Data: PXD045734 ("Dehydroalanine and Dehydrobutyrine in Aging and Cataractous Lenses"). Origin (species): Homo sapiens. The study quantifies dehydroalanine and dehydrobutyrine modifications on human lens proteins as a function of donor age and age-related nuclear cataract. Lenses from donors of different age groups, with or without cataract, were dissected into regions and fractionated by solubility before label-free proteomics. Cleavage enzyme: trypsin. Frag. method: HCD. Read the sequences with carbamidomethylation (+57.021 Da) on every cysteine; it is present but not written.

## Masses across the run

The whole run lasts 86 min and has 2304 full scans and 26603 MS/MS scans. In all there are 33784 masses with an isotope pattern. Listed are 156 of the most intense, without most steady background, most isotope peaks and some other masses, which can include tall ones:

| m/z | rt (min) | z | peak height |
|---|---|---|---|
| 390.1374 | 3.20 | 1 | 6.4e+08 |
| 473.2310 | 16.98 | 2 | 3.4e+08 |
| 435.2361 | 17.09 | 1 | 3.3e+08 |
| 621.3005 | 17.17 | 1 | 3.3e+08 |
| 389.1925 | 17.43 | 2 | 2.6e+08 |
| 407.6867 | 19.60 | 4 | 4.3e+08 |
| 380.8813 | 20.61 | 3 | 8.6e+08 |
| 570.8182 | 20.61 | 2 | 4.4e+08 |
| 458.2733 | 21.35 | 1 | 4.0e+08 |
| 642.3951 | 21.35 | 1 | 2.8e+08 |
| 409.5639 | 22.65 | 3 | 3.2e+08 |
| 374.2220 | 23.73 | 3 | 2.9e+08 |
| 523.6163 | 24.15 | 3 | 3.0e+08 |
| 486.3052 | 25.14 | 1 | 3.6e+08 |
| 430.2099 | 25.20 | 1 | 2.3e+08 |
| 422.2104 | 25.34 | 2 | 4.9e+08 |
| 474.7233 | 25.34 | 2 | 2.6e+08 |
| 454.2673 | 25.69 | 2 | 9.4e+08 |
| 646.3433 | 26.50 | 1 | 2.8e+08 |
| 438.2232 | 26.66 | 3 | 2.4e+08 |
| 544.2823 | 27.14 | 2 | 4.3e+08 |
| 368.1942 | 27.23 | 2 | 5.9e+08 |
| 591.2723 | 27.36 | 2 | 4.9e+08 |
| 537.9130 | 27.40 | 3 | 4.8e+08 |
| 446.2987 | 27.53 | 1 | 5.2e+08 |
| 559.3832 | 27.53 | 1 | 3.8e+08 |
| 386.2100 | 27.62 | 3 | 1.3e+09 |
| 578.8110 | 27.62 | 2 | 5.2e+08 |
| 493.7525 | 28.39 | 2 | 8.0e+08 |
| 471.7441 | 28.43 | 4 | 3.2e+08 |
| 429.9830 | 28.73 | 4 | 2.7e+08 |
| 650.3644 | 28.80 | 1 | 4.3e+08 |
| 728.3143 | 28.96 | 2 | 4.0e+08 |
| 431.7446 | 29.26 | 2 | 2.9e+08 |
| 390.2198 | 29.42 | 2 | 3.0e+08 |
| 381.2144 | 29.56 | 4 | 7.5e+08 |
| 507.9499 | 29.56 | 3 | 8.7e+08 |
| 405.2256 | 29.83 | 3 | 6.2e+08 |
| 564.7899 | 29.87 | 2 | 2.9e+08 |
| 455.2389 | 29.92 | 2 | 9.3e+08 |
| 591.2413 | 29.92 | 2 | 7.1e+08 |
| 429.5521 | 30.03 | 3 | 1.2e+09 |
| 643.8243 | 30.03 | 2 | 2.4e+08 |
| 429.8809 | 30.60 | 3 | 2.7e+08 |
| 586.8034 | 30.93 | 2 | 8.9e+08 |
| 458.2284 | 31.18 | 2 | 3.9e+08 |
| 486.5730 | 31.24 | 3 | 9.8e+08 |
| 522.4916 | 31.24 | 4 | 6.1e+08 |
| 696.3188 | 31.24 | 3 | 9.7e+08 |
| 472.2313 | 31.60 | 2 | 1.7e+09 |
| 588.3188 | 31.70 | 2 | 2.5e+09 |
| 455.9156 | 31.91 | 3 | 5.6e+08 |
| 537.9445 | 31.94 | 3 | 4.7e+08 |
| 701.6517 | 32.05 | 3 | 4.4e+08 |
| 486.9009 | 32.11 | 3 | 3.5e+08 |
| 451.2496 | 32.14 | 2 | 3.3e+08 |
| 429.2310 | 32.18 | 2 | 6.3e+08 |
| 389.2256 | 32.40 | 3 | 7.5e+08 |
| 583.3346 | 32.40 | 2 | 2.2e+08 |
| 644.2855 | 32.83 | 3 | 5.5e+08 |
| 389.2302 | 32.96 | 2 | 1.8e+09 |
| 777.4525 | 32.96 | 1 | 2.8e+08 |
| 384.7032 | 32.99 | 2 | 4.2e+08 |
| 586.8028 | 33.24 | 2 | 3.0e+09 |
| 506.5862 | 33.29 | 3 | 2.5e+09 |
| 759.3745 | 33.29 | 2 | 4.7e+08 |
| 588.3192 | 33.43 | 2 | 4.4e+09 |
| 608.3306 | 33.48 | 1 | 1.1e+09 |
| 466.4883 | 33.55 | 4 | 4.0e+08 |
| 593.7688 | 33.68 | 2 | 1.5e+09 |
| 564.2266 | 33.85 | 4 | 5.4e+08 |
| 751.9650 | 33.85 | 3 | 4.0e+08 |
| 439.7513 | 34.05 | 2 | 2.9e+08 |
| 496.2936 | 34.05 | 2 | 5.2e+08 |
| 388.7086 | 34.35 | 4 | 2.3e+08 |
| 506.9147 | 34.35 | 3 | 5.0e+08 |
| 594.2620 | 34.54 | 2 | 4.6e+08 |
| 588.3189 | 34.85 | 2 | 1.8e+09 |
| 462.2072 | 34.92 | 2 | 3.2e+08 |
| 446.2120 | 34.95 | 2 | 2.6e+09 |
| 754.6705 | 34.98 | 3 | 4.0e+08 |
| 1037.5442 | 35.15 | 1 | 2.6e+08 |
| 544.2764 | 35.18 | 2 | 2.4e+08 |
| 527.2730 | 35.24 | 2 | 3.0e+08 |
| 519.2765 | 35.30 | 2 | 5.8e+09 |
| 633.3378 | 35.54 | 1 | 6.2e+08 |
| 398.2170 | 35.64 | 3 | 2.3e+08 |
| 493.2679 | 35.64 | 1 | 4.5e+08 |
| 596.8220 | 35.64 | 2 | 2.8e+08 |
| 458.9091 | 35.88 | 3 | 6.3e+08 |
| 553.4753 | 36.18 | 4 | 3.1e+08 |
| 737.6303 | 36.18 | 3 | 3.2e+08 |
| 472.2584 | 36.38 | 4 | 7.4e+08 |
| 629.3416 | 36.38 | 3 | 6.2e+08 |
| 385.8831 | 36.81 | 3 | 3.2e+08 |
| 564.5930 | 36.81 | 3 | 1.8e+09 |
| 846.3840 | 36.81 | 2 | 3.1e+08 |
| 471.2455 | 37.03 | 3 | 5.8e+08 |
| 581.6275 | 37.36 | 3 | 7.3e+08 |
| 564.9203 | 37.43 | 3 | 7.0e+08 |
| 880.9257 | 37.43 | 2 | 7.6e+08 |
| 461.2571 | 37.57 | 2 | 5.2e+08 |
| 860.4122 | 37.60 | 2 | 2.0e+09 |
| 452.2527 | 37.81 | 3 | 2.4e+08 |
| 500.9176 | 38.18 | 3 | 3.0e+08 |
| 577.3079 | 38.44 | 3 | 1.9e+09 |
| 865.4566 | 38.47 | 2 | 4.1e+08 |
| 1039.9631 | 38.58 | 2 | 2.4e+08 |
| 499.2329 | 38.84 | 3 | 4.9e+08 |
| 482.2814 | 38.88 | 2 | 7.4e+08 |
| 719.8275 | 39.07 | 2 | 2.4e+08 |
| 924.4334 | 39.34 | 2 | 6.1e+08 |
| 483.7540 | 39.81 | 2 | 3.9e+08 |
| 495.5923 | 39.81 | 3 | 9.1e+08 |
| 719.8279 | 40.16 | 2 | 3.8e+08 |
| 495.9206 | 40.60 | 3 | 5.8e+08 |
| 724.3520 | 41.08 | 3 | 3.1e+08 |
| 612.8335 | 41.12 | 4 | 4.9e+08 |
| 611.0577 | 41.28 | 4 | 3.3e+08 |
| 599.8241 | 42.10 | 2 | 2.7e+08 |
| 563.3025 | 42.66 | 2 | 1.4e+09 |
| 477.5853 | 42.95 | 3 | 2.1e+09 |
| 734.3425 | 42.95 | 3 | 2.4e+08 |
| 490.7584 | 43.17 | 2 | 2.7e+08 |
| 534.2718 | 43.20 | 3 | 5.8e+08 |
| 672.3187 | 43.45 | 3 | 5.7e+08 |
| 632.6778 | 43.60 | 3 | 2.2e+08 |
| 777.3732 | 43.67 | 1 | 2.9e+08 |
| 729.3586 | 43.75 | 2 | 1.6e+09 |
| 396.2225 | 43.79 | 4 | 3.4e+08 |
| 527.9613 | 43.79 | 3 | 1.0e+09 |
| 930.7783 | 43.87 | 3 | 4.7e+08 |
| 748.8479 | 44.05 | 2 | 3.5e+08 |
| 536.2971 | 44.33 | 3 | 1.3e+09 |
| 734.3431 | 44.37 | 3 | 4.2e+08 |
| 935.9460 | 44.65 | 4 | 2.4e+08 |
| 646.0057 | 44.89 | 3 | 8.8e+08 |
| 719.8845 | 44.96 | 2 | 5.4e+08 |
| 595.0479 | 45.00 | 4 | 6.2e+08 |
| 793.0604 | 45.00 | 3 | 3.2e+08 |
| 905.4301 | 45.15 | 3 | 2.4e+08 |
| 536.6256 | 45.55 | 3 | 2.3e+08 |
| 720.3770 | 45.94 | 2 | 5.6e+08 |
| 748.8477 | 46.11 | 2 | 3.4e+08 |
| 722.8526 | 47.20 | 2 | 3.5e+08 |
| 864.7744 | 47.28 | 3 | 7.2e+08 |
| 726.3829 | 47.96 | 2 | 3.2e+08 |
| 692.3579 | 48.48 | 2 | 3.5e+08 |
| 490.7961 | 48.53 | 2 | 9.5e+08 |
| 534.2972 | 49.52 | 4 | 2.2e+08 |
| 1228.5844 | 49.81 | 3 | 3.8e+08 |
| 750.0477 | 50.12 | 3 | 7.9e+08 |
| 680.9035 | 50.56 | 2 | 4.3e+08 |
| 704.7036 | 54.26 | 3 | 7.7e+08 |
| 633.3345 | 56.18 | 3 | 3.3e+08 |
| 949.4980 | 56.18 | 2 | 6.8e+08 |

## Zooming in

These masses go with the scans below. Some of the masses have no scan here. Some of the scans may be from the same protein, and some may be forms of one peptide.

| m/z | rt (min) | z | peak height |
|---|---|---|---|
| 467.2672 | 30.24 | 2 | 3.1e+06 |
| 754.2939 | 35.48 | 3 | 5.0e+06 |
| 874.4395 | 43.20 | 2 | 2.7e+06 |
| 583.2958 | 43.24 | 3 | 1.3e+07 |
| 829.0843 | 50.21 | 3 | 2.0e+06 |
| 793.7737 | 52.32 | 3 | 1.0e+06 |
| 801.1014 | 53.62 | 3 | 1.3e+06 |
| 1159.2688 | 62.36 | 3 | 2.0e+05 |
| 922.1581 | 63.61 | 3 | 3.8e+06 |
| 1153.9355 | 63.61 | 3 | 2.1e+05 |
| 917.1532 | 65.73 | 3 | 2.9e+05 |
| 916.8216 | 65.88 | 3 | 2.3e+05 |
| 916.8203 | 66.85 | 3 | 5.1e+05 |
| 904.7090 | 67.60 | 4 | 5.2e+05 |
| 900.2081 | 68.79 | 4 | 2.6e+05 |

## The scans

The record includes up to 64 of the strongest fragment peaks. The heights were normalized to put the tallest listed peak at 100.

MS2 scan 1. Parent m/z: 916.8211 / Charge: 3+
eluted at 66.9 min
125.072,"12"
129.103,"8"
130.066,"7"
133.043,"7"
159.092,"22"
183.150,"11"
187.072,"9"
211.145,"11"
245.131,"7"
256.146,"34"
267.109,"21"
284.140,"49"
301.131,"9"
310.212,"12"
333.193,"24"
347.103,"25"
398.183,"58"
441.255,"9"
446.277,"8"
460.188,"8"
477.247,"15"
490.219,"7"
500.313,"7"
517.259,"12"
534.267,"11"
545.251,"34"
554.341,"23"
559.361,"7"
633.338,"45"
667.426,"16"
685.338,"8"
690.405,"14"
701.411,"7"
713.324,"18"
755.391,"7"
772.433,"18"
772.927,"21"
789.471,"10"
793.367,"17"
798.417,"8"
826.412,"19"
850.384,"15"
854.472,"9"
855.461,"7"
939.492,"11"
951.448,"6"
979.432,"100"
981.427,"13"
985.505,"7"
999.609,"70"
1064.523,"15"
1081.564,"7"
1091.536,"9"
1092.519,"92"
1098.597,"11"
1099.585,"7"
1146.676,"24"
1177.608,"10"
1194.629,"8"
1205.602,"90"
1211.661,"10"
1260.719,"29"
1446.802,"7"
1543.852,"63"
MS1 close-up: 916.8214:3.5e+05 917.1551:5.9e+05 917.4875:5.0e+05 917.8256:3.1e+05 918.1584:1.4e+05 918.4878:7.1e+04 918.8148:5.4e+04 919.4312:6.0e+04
Possible sequences:
1. HEPIGVCGQ(deam)IIPWNFPLVMLIWK - confident
Source protein: Aldehyde dehydrogenase 1A1 (ALDH1A1, P00352)
Peak assignments: 129.10 is y1-H2O+, 133.04 is Imm-C(cam), 159.09 is Imm-W, 183.15 is int(PI-CO), 187.07 is int(GQ(deam)), 211.15 is int(PI), 245.13 is int(FP), 256.15 is int(PW-CO), 267.11 is b2+, 284.14 is int(PW), 301.13 is int(WN), 310.21 is int(PLV), 333.19 is y2+, 347.10 is int(CGQ(deam)), 398.18 is int(PWN), 441.26 is int(PLVM), 446.28 is y3+, 460.19 is int(CGQ(deam)I), 477.25 is b4+, 490.22 is b9++, 500.31 is y8++, 534.27 is b5+, 545.25 is int(PWNF), 554.34 is int(PLVML), 559.36 is y4+, 633.34 is b6+, 667.43 is int(PLVMLI), 690.41 is y5+, 755.39 is int(PWNFPL), 772.43 is y12++, 789.47 is y6+, 793.37 is b7+, 850.38 is b8+, 979.43 is b9+, 999.61 is y8+, 1064.52 is a10+, 1092.52 is b10+, 1099.59 is y18-NH3++, 1146.68 is y9+, 1177.61 is a11+, 1205.60 is b11+, 1260.72 is y10+, 1446.80 is y11+, 1543.85 is y12+

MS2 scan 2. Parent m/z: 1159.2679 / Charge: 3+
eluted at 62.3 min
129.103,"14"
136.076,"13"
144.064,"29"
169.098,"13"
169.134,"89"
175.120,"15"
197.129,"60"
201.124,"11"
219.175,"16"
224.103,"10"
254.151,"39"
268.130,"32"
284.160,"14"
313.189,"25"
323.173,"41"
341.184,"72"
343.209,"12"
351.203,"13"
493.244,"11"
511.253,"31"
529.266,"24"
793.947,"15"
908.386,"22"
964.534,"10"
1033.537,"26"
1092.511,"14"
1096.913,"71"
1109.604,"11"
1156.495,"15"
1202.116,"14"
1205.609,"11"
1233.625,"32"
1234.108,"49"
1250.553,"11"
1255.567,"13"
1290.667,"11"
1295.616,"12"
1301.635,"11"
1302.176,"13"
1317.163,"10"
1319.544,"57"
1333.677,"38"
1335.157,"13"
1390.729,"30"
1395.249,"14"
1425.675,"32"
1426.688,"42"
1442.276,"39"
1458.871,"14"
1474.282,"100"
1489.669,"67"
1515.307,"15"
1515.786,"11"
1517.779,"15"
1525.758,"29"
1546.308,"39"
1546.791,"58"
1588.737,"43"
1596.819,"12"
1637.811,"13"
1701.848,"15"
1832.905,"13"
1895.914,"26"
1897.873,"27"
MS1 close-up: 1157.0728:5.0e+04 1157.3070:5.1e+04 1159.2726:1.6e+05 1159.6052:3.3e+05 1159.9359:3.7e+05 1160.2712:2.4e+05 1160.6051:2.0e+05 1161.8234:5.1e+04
Possible sequences:
1. TSPVGSPALSIGLSVTLGHLVGIYFTGCSM(ox)NPAR - probable
Source protein: Aquaporin-5 (AQP5, P55064)
Peak assignments: 136.08 is Imm-Y, 175.12 is y1+, 254.15 is int(PVG), 268.13 is b3-H2O+, 284.16 is int(SPV), 341.18 is int(SPVG), 343.21 is y3+, 511.25 is b6-H2O+, 529.27 is b6+, 908.39 is y8+, 1156.50 is y10+, 1233.63 is y23++, 1255.57 is y11-CH4SO+, 1319.54 is y11+, 1333.68 is y25++, 1425.68 is y13-CH4SO+, 1426.69 is y13-CH4SO+ iso1, 1442.28 is y28-CH4SO++, 1474.28 is y28++, 1489.67 is y13+, 1517.78 is y29++, 1546.31 is y30++, 1588.74 is y14+, 1701.85 is y15+, 1895.91 is y17+

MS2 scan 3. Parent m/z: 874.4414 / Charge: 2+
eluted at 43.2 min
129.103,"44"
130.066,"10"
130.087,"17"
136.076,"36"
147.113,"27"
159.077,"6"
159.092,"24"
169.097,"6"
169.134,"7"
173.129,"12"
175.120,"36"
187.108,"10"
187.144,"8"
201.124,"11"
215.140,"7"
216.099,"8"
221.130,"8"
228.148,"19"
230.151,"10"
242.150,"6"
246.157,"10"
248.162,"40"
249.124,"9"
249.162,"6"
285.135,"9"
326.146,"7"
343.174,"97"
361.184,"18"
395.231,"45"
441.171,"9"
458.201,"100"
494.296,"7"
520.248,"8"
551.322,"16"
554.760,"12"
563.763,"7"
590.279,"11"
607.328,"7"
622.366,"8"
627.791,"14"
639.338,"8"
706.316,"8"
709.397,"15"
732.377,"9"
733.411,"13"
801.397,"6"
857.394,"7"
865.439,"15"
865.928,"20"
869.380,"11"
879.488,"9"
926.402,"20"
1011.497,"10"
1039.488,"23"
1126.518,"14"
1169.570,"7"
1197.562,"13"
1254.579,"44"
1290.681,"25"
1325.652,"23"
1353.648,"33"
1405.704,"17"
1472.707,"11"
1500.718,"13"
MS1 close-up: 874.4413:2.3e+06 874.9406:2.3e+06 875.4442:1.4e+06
Possible sequences:
1. RAN(deam)N(deam)TFYGLSAGVFTK - confident
Source protein: Aldehyde dehydrogenase 1A1 (ALDH1A1, P00352)
Peak assignments: 129.10 is y1-H2O+, 130.09 is y1-NH3+, 136.08 is Imm-Y, 147.11 is y1+, 159.08 is int(SA), 173.13 is int(LS-CO), 201.12 is int(LS), 216.10 is int(SAG), 221.13 is int(TF-CO), 228.15 is b2+, 230.15 is y2-H2O+, 248.16 is y2+, 249.12 is int(TF), 326.15 is b3-NH3+, 343.17 is b3+, 395.23 is y3+, 441.17 is b4-NH3+, 458.20 is b4+, 494.30 is y4+, 520.25 is b9++, 551.32 is y5+, 554.76 is b10-H2O++, 563.76 is b10++, 590.28 is b11-H2O++, 627.79 is b12++, 706.32 is b6+, 709.40 is y7+, 865.44 is parent-H2O++, 865.93 is parent-NH3++, 869.38 is b7+, 879.49 is y9+, 926.40 is b8+, 1011.50 is a9+, 1039.49 is b9+, 1126.52 is b10+, 1169.57 is a11+, 1197.56 is b11+, 1254.58 is b12+, 1290.68 is y12+, 1325.65 is a13+, 1353.65 is b13+, 1405.70 is y13+, 1500.72 is b14+

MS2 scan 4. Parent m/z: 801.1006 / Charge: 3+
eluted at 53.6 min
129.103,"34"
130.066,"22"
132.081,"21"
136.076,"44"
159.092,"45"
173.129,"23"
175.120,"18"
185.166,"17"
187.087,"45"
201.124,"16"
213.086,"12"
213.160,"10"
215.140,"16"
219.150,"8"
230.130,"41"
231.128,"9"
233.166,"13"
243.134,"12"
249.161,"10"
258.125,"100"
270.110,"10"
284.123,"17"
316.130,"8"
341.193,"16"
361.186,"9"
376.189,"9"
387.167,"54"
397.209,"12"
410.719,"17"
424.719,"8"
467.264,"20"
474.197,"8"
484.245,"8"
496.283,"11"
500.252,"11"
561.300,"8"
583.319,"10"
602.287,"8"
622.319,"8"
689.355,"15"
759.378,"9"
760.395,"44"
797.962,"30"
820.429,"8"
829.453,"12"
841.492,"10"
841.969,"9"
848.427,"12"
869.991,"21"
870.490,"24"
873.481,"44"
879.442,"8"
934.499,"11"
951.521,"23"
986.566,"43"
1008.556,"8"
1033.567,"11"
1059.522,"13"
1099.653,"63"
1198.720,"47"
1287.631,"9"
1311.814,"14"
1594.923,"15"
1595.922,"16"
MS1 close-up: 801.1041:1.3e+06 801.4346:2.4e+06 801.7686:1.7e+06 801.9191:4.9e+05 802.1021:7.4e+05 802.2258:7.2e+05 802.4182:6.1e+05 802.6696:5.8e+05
Possible sequences:
1. AWELYGSPN(deam)ALVLLIAQEKER - probable
Source protein: Glutathione synthetase (GSS, P48637)
Peak assignments: 136.08 is Imm-Y, 159.09 is Imm-W, 175.12 is y1+, 185.17 is int(LV-CO), 213.09 is int(PN(deam)), 213.16 is int(LV), 215.14 is int(EL-CO), 230.13 is a2+, 243.13 is int(EL), 258.13 is b2+, 284.12 is int(PN(deam)A), 316.13 is int(WE), 387.17 is b3+, 397.21 is int(PN(deam)AL), 500.25 is b4+, 561.30 is y4+, 689.36 is y5+, 760.40 is y6+, 797.96 is y14++, 869.99 is y16++, 870.49 is y16++ iso1, 873.48 is y7+, 951.52 is y17++, 986.57 is y8+, 1099.65 is y9+, 1198.72 is y10+, 1311.81 is y11+, 1594.92 is y14+, 1595.92 is y14+ iso1

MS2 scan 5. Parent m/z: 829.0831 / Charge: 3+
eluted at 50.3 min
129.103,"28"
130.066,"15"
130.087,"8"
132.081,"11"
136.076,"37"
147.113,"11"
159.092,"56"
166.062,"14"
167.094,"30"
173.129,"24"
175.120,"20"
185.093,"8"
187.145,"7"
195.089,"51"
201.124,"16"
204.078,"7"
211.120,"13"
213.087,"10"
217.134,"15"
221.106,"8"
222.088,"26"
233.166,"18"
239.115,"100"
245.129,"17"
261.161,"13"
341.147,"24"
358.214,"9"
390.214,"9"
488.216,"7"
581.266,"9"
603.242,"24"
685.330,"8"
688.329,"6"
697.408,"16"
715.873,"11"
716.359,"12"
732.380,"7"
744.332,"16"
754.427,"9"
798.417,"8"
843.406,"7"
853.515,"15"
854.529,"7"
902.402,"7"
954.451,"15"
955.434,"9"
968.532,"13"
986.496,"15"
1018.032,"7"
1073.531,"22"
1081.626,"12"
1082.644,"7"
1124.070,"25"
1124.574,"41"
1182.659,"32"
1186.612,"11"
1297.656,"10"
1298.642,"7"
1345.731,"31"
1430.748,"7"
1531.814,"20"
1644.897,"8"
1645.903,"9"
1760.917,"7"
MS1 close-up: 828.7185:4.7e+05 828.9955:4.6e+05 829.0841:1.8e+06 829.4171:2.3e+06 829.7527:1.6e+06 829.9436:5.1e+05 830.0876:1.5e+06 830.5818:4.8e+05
Possible sequences:
1. THPDQ(deam)FNLWYTLDRPPIGWK - possible
2. THPDQFN(deam)LWYTLDRPPIGWK - possible
Source protein: NADH-cytochrome b5 reductase 2 (CYB5R2, Q6BCY4)
Peak assignments, assuming the first: 129.10 is y1-H2O+, 130.09 is y1-NH3+, 136.08 is Imm-Y, 147.11 is y1+, 159.09 is Imm-W, 211.12 is a2+, 221.11 is b2-H2O+, 239.12 is b2+, 390.21 is y3+, 603.24 is int(PDQ(deam)FN), 697.41 is y6+, 853.52 is y7+, 968.53 is y8+, 1018.03 is y16++, 1081.63 is y9+, 1124.07 is y18++, 1124.57 is y18++ iso1, 1182.66 is y10+, 1345.73 is y11+, 1531.81 is y12+, 1644.90 is y13+, 1645.90 is y13+ iso1

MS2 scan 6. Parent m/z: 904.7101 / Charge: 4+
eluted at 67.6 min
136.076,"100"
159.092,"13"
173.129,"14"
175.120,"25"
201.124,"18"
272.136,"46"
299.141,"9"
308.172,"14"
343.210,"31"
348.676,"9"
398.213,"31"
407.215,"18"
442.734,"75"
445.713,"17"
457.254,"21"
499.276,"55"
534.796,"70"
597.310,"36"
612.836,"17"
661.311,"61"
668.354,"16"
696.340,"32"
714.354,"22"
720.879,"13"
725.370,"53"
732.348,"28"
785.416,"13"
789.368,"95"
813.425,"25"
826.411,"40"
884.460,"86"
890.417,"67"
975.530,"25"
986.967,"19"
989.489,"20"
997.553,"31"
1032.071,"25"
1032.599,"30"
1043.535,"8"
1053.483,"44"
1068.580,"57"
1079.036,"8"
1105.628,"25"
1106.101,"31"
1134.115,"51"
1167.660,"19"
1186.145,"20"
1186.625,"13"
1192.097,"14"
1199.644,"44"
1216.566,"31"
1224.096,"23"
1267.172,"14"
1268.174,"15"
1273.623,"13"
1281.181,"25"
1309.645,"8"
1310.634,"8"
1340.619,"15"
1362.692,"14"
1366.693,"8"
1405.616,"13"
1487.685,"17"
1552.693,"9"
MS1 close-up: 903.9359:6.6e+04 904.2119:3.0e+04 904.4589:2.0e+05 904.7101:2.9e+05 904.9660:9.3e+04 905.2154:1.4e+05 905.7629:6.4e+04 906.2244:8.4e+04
Possible sequences:
1. RN(deam)GQLGSVALAVGFSLALGHLFGMYYTGAGM(ox)NPAR isolated at M+2 - probable
Source protein: Lens fiber major intrinsic protein (MIP, P30301)
Peak assignments: 136.08 is Imm-Y, 173.13 is int(SL-CO), 175.12 is y1+, 201.12 is int(SL), 272.14 is b2+, 308.17 is int(LGH), 343.21 is y3+, 348.68 is b7-H2O++, 398.21 is b8-H2O++, 407.22 is b8++, 442.73 is b9++, 445.71 is y9++, 457.25 is y4+, 499.28 is b10++, 534.80 is b11++, 597.31 is y6-CH4SO+, 612.84 is b13++, 661.31 is y6+, 668.35 is y7-CH4SO+, 696.34 is b7-H2O+, 714.35 is b7+, 720.88 is b15-H2O++, 725.37 is y8-CH4SO+, 732.35 is y7+, 789.37 is y8+, 813.43 is b8+, 884.46 is b9+, 890.42 is y9+, 975.53 is b20++, 989.49 is y10-CH4SO+, 997.55 is b10+, 1032.07 is b21++, 1053.48 is y10+, 1068.58 is b11+, 1134.12 is b23++, 1167.66 is b12+, 1192.10 is y23-CH4SO++, 1199.64 is b24++, 1224.10 is y23++, 1273.62 is y24++, 1281.18 is b25++, 1362.69 is b26++, 1487.69 is y14-CH4SO+

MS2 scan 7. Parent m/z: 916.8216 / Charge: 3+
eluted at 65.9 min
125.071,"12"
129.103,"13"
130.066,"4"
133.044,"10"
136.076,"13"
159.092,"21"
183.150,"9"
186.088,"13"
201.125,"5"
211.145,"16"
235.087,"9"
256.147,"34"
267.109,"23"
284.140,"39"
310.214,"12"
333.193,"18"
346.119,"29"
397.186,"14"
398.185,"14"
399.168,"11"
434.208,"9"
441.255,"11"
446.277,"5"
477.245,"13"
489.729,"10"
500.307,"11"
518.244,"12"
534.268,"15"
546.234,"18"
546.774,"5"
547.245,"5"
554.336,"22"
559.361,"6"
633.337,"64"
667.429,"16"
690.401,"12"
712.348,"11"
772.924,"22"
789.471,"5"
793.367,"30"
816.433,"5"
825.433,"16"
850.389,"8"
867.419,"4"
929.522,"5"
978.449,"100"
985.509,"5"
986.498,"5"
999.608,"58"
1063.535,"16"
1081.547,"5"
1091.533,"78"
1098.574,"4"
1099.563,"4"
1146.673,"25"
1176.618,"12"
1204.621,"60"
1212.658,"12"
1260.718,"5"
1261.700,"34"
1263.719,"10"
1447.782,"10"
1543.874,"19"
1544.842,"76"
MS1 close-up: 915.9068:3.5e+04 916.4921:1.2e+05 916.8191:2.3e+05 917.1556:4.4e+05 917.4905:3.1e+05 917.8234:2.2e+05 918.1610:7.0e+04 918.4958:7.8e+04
The same precursor as scan 1. A modification may sit on another residue here, which would move the fragments between the two sites. Shared peaks include that scan's y2+, y3+, y4+, y5+, y6+, y8+, y8++ and y9+.
Possible sequences:
1. HEPIGVCGQIIPWN(deam)FPLVMLIWK - confident
Source protein: Aldehyde dehydrogenase 1A1 (ALDH1A1, P00352)
Peak assignments: 129.10 is y1-H2O+, 133.04 is Imm-C(cam), 159.09 is Imm-W, 183.15 is int(PI-CO), 186.09 is int(GQ), 211.15 is int(PI), 256.15 is int(PW-CO), 267.11 is b2+, 284.14 is int(PW), 310.21 is int(PLV), 333.19 is y2+, 346.12 is int(CGQ), 397.19 is b7++, 399.17 is int(PWN(deam)), 441.26 is int(PLVM), 446.28 is y3+, 477.25 is b4+, 489.73 is b9++, 500.31 is y8++, 534.27 is b5+, 546.23 is int(PWN(deam)F), 554.34 is int(PLVML), 559.36 is y4+, 633.34 is b6+, 690.40 is y5+, 772.92 is y12++, 789.47 is y6+, 793.37 is b7+, 850.39 is b8+, 978.45 is b9+, 999.61 is y8+, 1063.54 is a10+, 1091.53 is b10+, 1146.67 is y9+, 1176.62 is a11+, 1204.62 is b11+, 1261.70 is y10+, 1447.78 is y11+, 1544.84 is y12+

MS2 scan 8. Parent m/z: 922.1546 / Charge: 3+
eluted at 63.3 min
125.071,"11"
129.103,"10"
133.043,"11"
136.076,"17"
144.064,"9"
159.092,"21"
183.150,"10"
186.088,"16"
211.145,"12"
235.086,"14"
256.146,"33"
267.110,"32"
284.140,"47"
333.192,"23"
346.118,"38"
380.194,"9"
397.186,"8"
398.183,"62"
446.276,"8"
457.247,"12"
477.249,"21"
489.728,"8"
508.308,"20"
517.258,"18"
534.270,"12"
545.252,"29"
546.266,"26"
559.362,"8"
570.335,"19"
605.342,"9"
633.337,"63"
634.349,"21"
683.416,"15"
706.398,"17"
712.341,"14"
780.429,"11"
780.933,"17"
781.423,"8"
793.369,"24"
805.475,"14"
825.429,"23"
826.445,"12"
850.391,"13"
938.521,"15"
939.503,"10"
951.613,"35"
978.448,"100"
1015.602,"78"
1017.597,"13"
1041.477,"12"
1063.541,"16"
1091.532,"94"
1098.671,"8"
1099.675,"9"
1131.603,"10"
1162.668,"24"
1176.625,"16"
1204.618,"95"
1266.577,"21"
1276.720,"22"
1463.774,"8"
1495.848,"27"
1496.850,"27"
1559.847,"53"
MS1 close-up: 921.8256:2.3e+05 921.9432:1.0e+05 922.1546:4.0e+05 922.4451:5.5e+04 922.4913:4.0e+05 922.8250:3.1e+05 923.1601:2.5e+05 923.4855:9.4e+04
Possible sequences:
1. HEPIGVCGQIIPWNFPLVM(ox)LIWK isolated at M+1 - probable
Source protein: Aldehyde dehydrogenase 1A1 (ALDH1A1, P00352)
Peak assignments: 129.10 is y1-H2O+, 133.04 is Imm-C(cam), 159.09 is Imm-W, 183.15 is int(PI-CO), 186.09 is int(GQ), 211.15 is int(PI), 256.15 is int(PW-CO), 267.11 is b2+, 284.14 is int(PW), 333.19 is y2+, 346.12 is int(CGQ), 397.19 is b7++, 398.18 is int(PWN), 446.28 is y3+, 457.25 is int(PLVM(ox)), 477.25 is b4+, 489.73 is b9++, 508.31 is y8++, 534.27 is b5+, 545.25 is int(PWNF), 546.27 is b10++, 559.36 is y4+, 570.34 is int(PLVM(ox)L), 605.34 is a6+, 633.34 is b6+, 683.42 is int(PLVM(ox)LI), 706.40 is y5+, 780.43 is y12++, 780.93 is y12++ iso1, 793.37 is b7+, 805.48 is y6+, 850.39 is b8+, 978.45 is b9+, 1015.60 is y8+, 1063.54 is a10+, 1091.53 is b10+, 1098.67 is y9-CH4SO+, 1099.68 is y9-CH4SO+ iso1, 1162.67 is y9+, 1176.63 is a11+, 1204.62 is b11+, 1276.72 is y10+, 1495.85 is y12-CH4SO+, 1496.85 is y12-CH4SO+ iso1, 1559.85 is y12+

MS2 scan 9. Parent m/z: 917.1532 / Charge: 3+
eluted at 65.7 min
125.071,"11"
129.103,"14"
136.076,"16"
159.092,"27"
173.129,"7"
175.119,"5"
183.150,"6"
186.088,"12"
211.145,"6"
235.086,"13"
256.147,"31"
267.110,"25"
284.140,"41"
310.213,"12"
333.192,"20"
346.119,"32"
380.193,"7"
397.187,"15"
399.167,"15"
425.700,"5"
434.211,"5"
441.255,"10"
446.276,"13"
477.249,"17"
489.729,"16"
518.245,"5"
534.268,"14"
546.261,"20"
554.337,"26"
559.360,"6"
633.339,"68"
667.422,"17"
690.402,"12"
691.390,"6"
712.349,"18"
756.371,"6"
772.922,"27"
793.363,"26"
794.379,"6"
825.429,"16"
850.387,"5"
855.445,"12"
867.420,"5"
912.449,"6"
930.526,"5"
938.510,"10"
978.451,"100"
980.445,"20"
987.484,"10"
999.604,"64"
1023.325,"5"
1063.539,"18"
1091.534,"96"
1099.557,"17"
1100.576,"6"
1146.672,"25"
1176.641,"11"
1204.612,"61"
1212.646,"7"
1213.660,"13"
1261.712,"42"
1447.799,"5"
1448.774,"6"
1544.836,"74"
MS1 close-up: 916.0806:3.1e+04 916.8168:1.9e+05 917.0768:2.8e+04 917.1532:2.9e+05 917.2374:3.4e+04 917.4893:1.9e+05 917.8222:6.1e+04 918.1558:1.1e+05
Possible sequences:
1. HEPIGVCGQIIPWN(deam)FPLVMLIWK isolated at M+1 - probable
Source protein: Aldehyde dehydrogenase 1A1 (ALDH1A1, P00352)
Peak assignments: 129.10 is y1-H2O+, 159.09 is Imm-W, 183.15 is int(PI-CO), 186.09 is int(GQ), 211.15 is int(PI), 256.15 is int(PW-CO), 267.11 is b2+, 284.14 is int(PW), 310.21 is int(PLV), 333.19 is y2+, 346.12 is int(CGQ), 397.19 is b7++, 399.17 is int(PWN(deam)), 425.70 is b8++, 441.26 is int(PLVM), 446.28 is y3+, 477.25 is b4+, 489.73 is b9++, 534.27 is b5+, 546.26 is b10++, 554.34 is int(PLVML), 559.36 is y4+, 633.34 is b6+, 667.42 is int(PLVMLI), 690.40 is y5+, 756.37 is int(PWN(deam)FPL), 772.92 is y12++, 793.36 is b7+, 850.39 is b8+, 978.45 is b9+, 999.60 is y8+, 1063.54 is a10+, 1091.53 is b10+, 1146.67 is y9+, 1204.61 is b11+, 1261.71 is y10+, 1447.80 is y11+, 1544.84 is y12+

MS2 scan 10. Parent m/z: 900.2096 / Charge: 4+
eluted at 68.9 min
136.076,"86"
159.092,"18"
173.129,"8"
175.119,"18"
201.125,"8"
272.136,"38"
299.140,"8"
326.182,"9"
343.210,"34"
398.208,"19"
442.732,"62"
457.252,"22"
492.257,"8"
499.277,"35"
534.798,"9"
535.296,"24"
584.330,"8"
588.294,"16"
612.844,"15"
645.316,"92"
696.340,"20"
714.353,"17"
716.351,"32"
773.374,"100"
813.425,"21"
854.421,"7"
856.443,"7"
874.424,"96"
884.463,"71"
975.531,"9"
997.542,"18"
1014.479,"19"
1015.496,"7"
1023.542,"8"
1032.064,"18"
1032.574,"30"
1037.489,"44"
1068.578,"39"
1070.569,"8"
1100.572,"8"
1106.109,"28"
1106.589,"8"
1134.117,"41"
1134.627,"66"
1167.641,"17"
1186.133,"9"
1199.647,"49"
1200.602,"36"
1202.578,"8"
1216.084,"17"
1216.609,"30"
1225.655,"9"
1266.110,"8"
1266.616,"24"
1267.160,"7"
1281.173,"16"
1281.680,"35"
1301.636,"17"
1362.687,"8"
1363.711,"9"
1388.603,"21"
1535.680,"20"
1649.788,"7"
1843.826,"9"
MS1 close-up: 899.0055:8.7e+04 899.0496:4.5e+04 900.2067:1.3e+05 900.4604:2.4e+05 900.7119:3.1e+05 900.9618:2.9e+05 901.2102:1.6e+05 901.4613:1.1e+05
Possible sequences:
1. RN(deam)GQLGSVALAVGFSLALGHLFGMYYTGAGMNPAR - probable
Source protein: Lens fiber major intrinsic protein (MIP, P30301)
Peak assignments: 136.08 is Imm-Y, 173.13 is int(SL-CO), 175.12 is y1+, 201.13 is int(SL), 272.14 is b2+, 326.18 is y3-NH3+, 343.21 is y3+, 398.21 is b8-H2O++, 442.73 is b9++, 457.25 is y4+, 499.28 is b10++, 534.80 is b11++, 584.33 is b12++, 588.29 is y5+, 612.84 is b13++, 645.32 is y6+, 696.34 is b7-H2O+, 714.35 is b7+, 716.35 is y7+, 773.37 is y8+, 813.43 is b8+, 874.42 is y9+, 884.46 is b9+, 975.53 is b20++, 997.54 is b10+, 1032.06 is b21++, 1032.57 is b21++ iso1, 1037.49 is y10+, 1068.58 is b11+, 1134.12 is b23++, 1134.63 is b23++ iso1, 1167.64 is b12+, 1199.65 is b24++, 1216.08 is y23++, 1281.17 is b25++, 1281.68 is b25++ iso1, 1362.69 is b26++, 1388.60 is y13+, 1535.68 is y14+

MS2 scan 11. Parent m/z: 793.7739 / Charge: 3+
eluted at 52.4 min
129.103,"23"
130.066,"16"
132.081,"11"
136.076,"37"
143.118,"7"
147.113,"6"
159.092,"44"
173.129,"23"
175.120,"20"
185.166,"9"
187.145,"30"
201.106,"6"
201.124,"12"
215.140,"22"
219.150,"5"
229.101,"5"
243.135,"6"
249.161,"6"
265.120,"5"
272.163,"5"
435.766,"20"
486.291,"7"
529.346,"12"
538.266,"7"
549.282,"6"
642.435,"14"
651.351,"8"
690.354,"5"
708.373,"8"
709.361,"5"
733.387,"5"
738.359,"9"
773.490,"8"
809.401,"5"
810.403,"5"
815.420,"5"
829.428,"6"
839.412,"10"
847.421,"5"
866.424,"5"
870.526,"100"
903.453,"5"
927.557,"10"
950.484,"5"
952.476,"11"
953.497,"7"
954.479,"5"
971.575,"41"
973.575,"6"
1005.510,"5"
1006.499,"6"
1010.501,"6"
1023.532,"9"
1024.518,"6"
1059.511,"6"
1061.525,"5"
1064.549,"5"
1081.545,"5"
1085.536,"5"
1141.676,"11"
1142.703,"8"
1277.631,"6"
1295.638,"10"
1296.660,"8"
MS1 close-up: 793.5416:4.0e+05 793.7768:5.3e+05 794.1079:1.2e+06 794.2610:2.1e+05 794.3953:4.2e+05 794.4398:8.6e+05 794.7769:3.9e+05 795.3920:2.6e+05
Possible sequences:
1. TLADHLGMIAGGTGITPMLQLIR - confident
Source protein: NADH-cytochrome b5 reductase 2 (CYB5R2, Q6BCY4)
Peak assignments: 175.12 is y1+, 187.15 is a2+, 201.11 is int(PM-CO), 215.14 is b2+, 229.10 is int(PM), 272.16 is int(TGI), 435.77 is y7++, 486.29 is y8++, 529.35 is y4+, 538.27 is b5+, 642.44 is y5+, 651.35 is b6+, 690.35 is b7-H2O+, 708.37 is b7+, 839.41 is b8+, 870.53 is y7+, 971.58 is y8+, 1005.51 is b10-H2O+, 1023.53 is b10+, 1141.68 is y10+, 1277.63 is b14-H2O+, 1295.64 is b14+

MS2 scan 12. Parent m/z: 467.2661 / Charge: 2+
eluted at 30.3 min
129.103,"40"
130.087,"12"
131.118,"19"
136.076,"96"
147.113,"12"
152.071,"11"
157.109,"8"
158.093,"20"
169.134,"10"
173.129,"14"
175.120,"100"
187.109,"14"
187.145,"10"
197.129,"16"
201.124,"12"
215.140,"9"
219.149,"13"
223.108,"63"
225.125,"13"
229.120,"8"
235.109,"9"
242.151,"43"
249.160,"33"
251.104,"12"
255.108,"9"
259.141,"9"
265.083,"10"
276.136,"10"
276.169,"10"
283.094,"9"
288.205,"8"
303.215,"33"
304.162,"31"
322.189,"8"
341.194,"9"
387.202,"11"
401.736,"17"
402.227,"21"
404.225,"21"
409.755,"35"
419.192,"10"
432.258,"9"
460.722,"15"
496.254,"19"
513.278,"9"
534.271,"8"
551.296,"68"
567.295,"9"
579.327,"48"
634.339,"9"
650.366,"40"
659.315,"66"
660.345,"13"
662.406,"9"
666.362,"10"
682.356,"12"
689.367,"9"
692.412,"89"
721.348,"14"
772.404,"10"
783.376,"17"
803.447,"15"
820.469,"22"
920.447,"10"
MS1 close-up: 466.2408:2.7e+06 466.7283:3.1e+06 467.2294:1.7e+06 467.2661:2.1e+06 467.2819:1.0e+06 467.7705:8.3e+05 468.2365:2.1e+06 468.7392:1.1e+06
Possible sequences:
1. N(deam)RLQFVR - probable
Source protein: Lengsin (LGSN, Q5TDP6)
Peak assignments: 157.11 is y1-H2O+, 158.09 is y1-NH3+, 175.12 is y1+, 255.11 is b2-NH3+, 404.23 is y3-NH3+, 409.76 is y6++, 496.25 is b4-NH3+, 513.28 is b4+, 660.35 is b5+, 662.41 is y5+

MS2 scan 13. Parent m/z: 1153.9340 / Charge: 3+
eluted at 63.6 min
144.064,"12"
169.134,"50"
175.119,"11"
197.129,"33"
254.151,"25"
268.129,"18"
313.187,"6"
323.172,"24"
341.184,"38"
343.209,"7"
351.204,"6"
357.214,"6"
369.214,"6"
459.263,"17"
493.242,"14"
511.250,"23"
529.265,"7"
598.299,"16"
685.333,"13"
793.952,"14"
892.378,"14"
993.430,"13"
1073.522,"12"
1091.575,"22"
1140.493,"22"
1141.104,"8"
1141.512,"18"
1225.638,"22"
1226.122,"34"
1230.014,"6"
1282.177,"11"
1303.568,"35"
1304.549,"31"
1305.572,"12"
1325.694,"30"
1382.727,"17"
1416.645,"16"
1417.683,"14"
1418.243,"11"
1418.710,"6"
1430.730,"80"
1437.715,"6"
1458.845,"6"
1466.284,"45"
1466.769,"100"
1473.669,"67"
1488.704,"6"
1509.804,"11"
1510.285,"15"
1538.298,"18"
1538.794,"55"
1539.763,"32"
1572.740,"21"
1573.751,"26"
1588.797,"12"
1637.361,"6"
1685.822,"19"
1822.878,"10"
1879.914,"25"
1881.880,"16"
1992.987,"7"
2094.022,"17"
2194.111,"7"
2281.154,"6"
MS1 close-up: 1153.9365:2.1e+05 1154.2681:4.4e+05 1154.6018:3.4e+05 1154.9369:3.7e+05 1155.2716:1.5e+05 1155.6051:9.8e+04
Against scan 2, this peptide measures about 16.00 Da lighter. Shared peaks include that scan's b6+, y1+ and y3+. Shifted by that mass: that scan's y8+ to 892.38, y10+ to 1140.49, y11+ to 1303.57, y13+ to 1473.67, y14+ to 1572.74.
Possible sequences:
1. TSPVGSPALSIGLSVTLGHLVGIYFTGCSMNPAR - confident
Source protein: Aquaporin-5 (AQP5, P55064)
Peak assignments: 175.12 is y1+, 254.15 is int(PVG), 268.13 is b3-H2O+, 341.18 is int(SPVG), 343.21 is y3+, 357.21 is int(GLSV), 369.21 is int(SPAL), 511.25 is b6-H2O+, 529.27 is b6+, 892.38 is y8+, 993.43 is y9+, 1140.49 is y10+, 1225.64 is y23++, 1282.18 is y24++, 1303.57 is y11+, 1325.69 is y25++, 1416.65 is y12+, 1466.28 is y28++, 1473.67 is y13+, 1509.80 is y29++, 1538.30 is y30++, 1538.79 is y30++ iso1, 1572.74 is y14+, 1573.75 is y14+ iso1, 1685.82 is y15+, 1822.88 is y16+, 1879.91 is y17+, 1992.99 is y18+, 2094.02 is y19+

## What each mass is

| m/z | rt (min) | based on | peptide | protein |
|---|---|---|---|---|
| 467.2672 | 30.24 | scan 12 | N(deam)RLQFVR | LGSN |
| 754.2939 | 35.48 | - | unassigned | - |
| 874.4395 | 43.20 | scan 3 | RAN(deam)N(deam)TFYGLSAGVFTK | ALDH1A1 |
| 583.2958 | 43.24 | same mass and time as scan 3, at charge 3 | RAN(deam)N(deam)TFYGLSAGVFTK | ALDH1A1 |
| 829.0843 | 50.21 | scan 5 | THPDQ(deam)FNLWYTLDRPPIGWK (site uncertain) | CYB5R2 |
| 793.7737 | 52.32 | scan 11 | TLADHLGMIAGGTGITPMLQLIR | CYB5R2 |
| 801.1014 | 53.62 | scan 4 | AWELYGSPN(deam)ALVLLIAQEKER | GSS |
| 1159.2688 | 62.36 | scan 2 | TSPVGSPALSIGLSVTLGHLVGIYFTGCSM(ox)NPAR | AQP5 |
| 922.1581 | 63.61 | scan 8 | HEPIGVCGQIIPWNFPLVM(ox)LIWK isolated at M+1 | ALDH1A1 |
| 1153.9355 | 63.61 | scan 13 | TSPVGSPALSIGLSVTLGHLVGIYFTGCSMNPAR | AQP5 |
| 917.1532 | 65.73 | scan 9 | HEPIGVCGQIIPWN(deam)FPLVMLIWK isolated at M+1 | ALDH1A1 |
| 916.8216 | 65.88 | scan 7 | HEPIGVCGQIIPWN(deam)FPLVMLIWK | ALDH1A1 |
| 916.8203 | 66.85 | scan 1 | HEPIGVCGQ(deam)IIPWNFPLVMLIWK | ALDH1A1 |
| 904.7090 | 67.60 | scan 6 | RN(deam)GQLGSVALAVGFSLALGHLFGMYYTGAGM(ox)NPAR isolated at M+2 | MIP |
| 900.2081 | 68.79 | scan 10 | RN(deam)GQLGSVALAVGFSLALGHLFGMYYTGAGMNPAR | MIP |

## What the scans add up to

- Scans 1, 3, 7, 8 and 9: 2 peptides of Aldehyde dehydrogenase 1A1 (ALDH1A1, P00352). These scans cover residues 157-179 and 420-435 of its 501 residues.
- Scans 5 and 11: 2 peptides of NADH-cytochrome b5 reductase 2 (CYB5R2, Q6BCY4). These scans cover residues 145-167 and 203-222 of its 276 residues.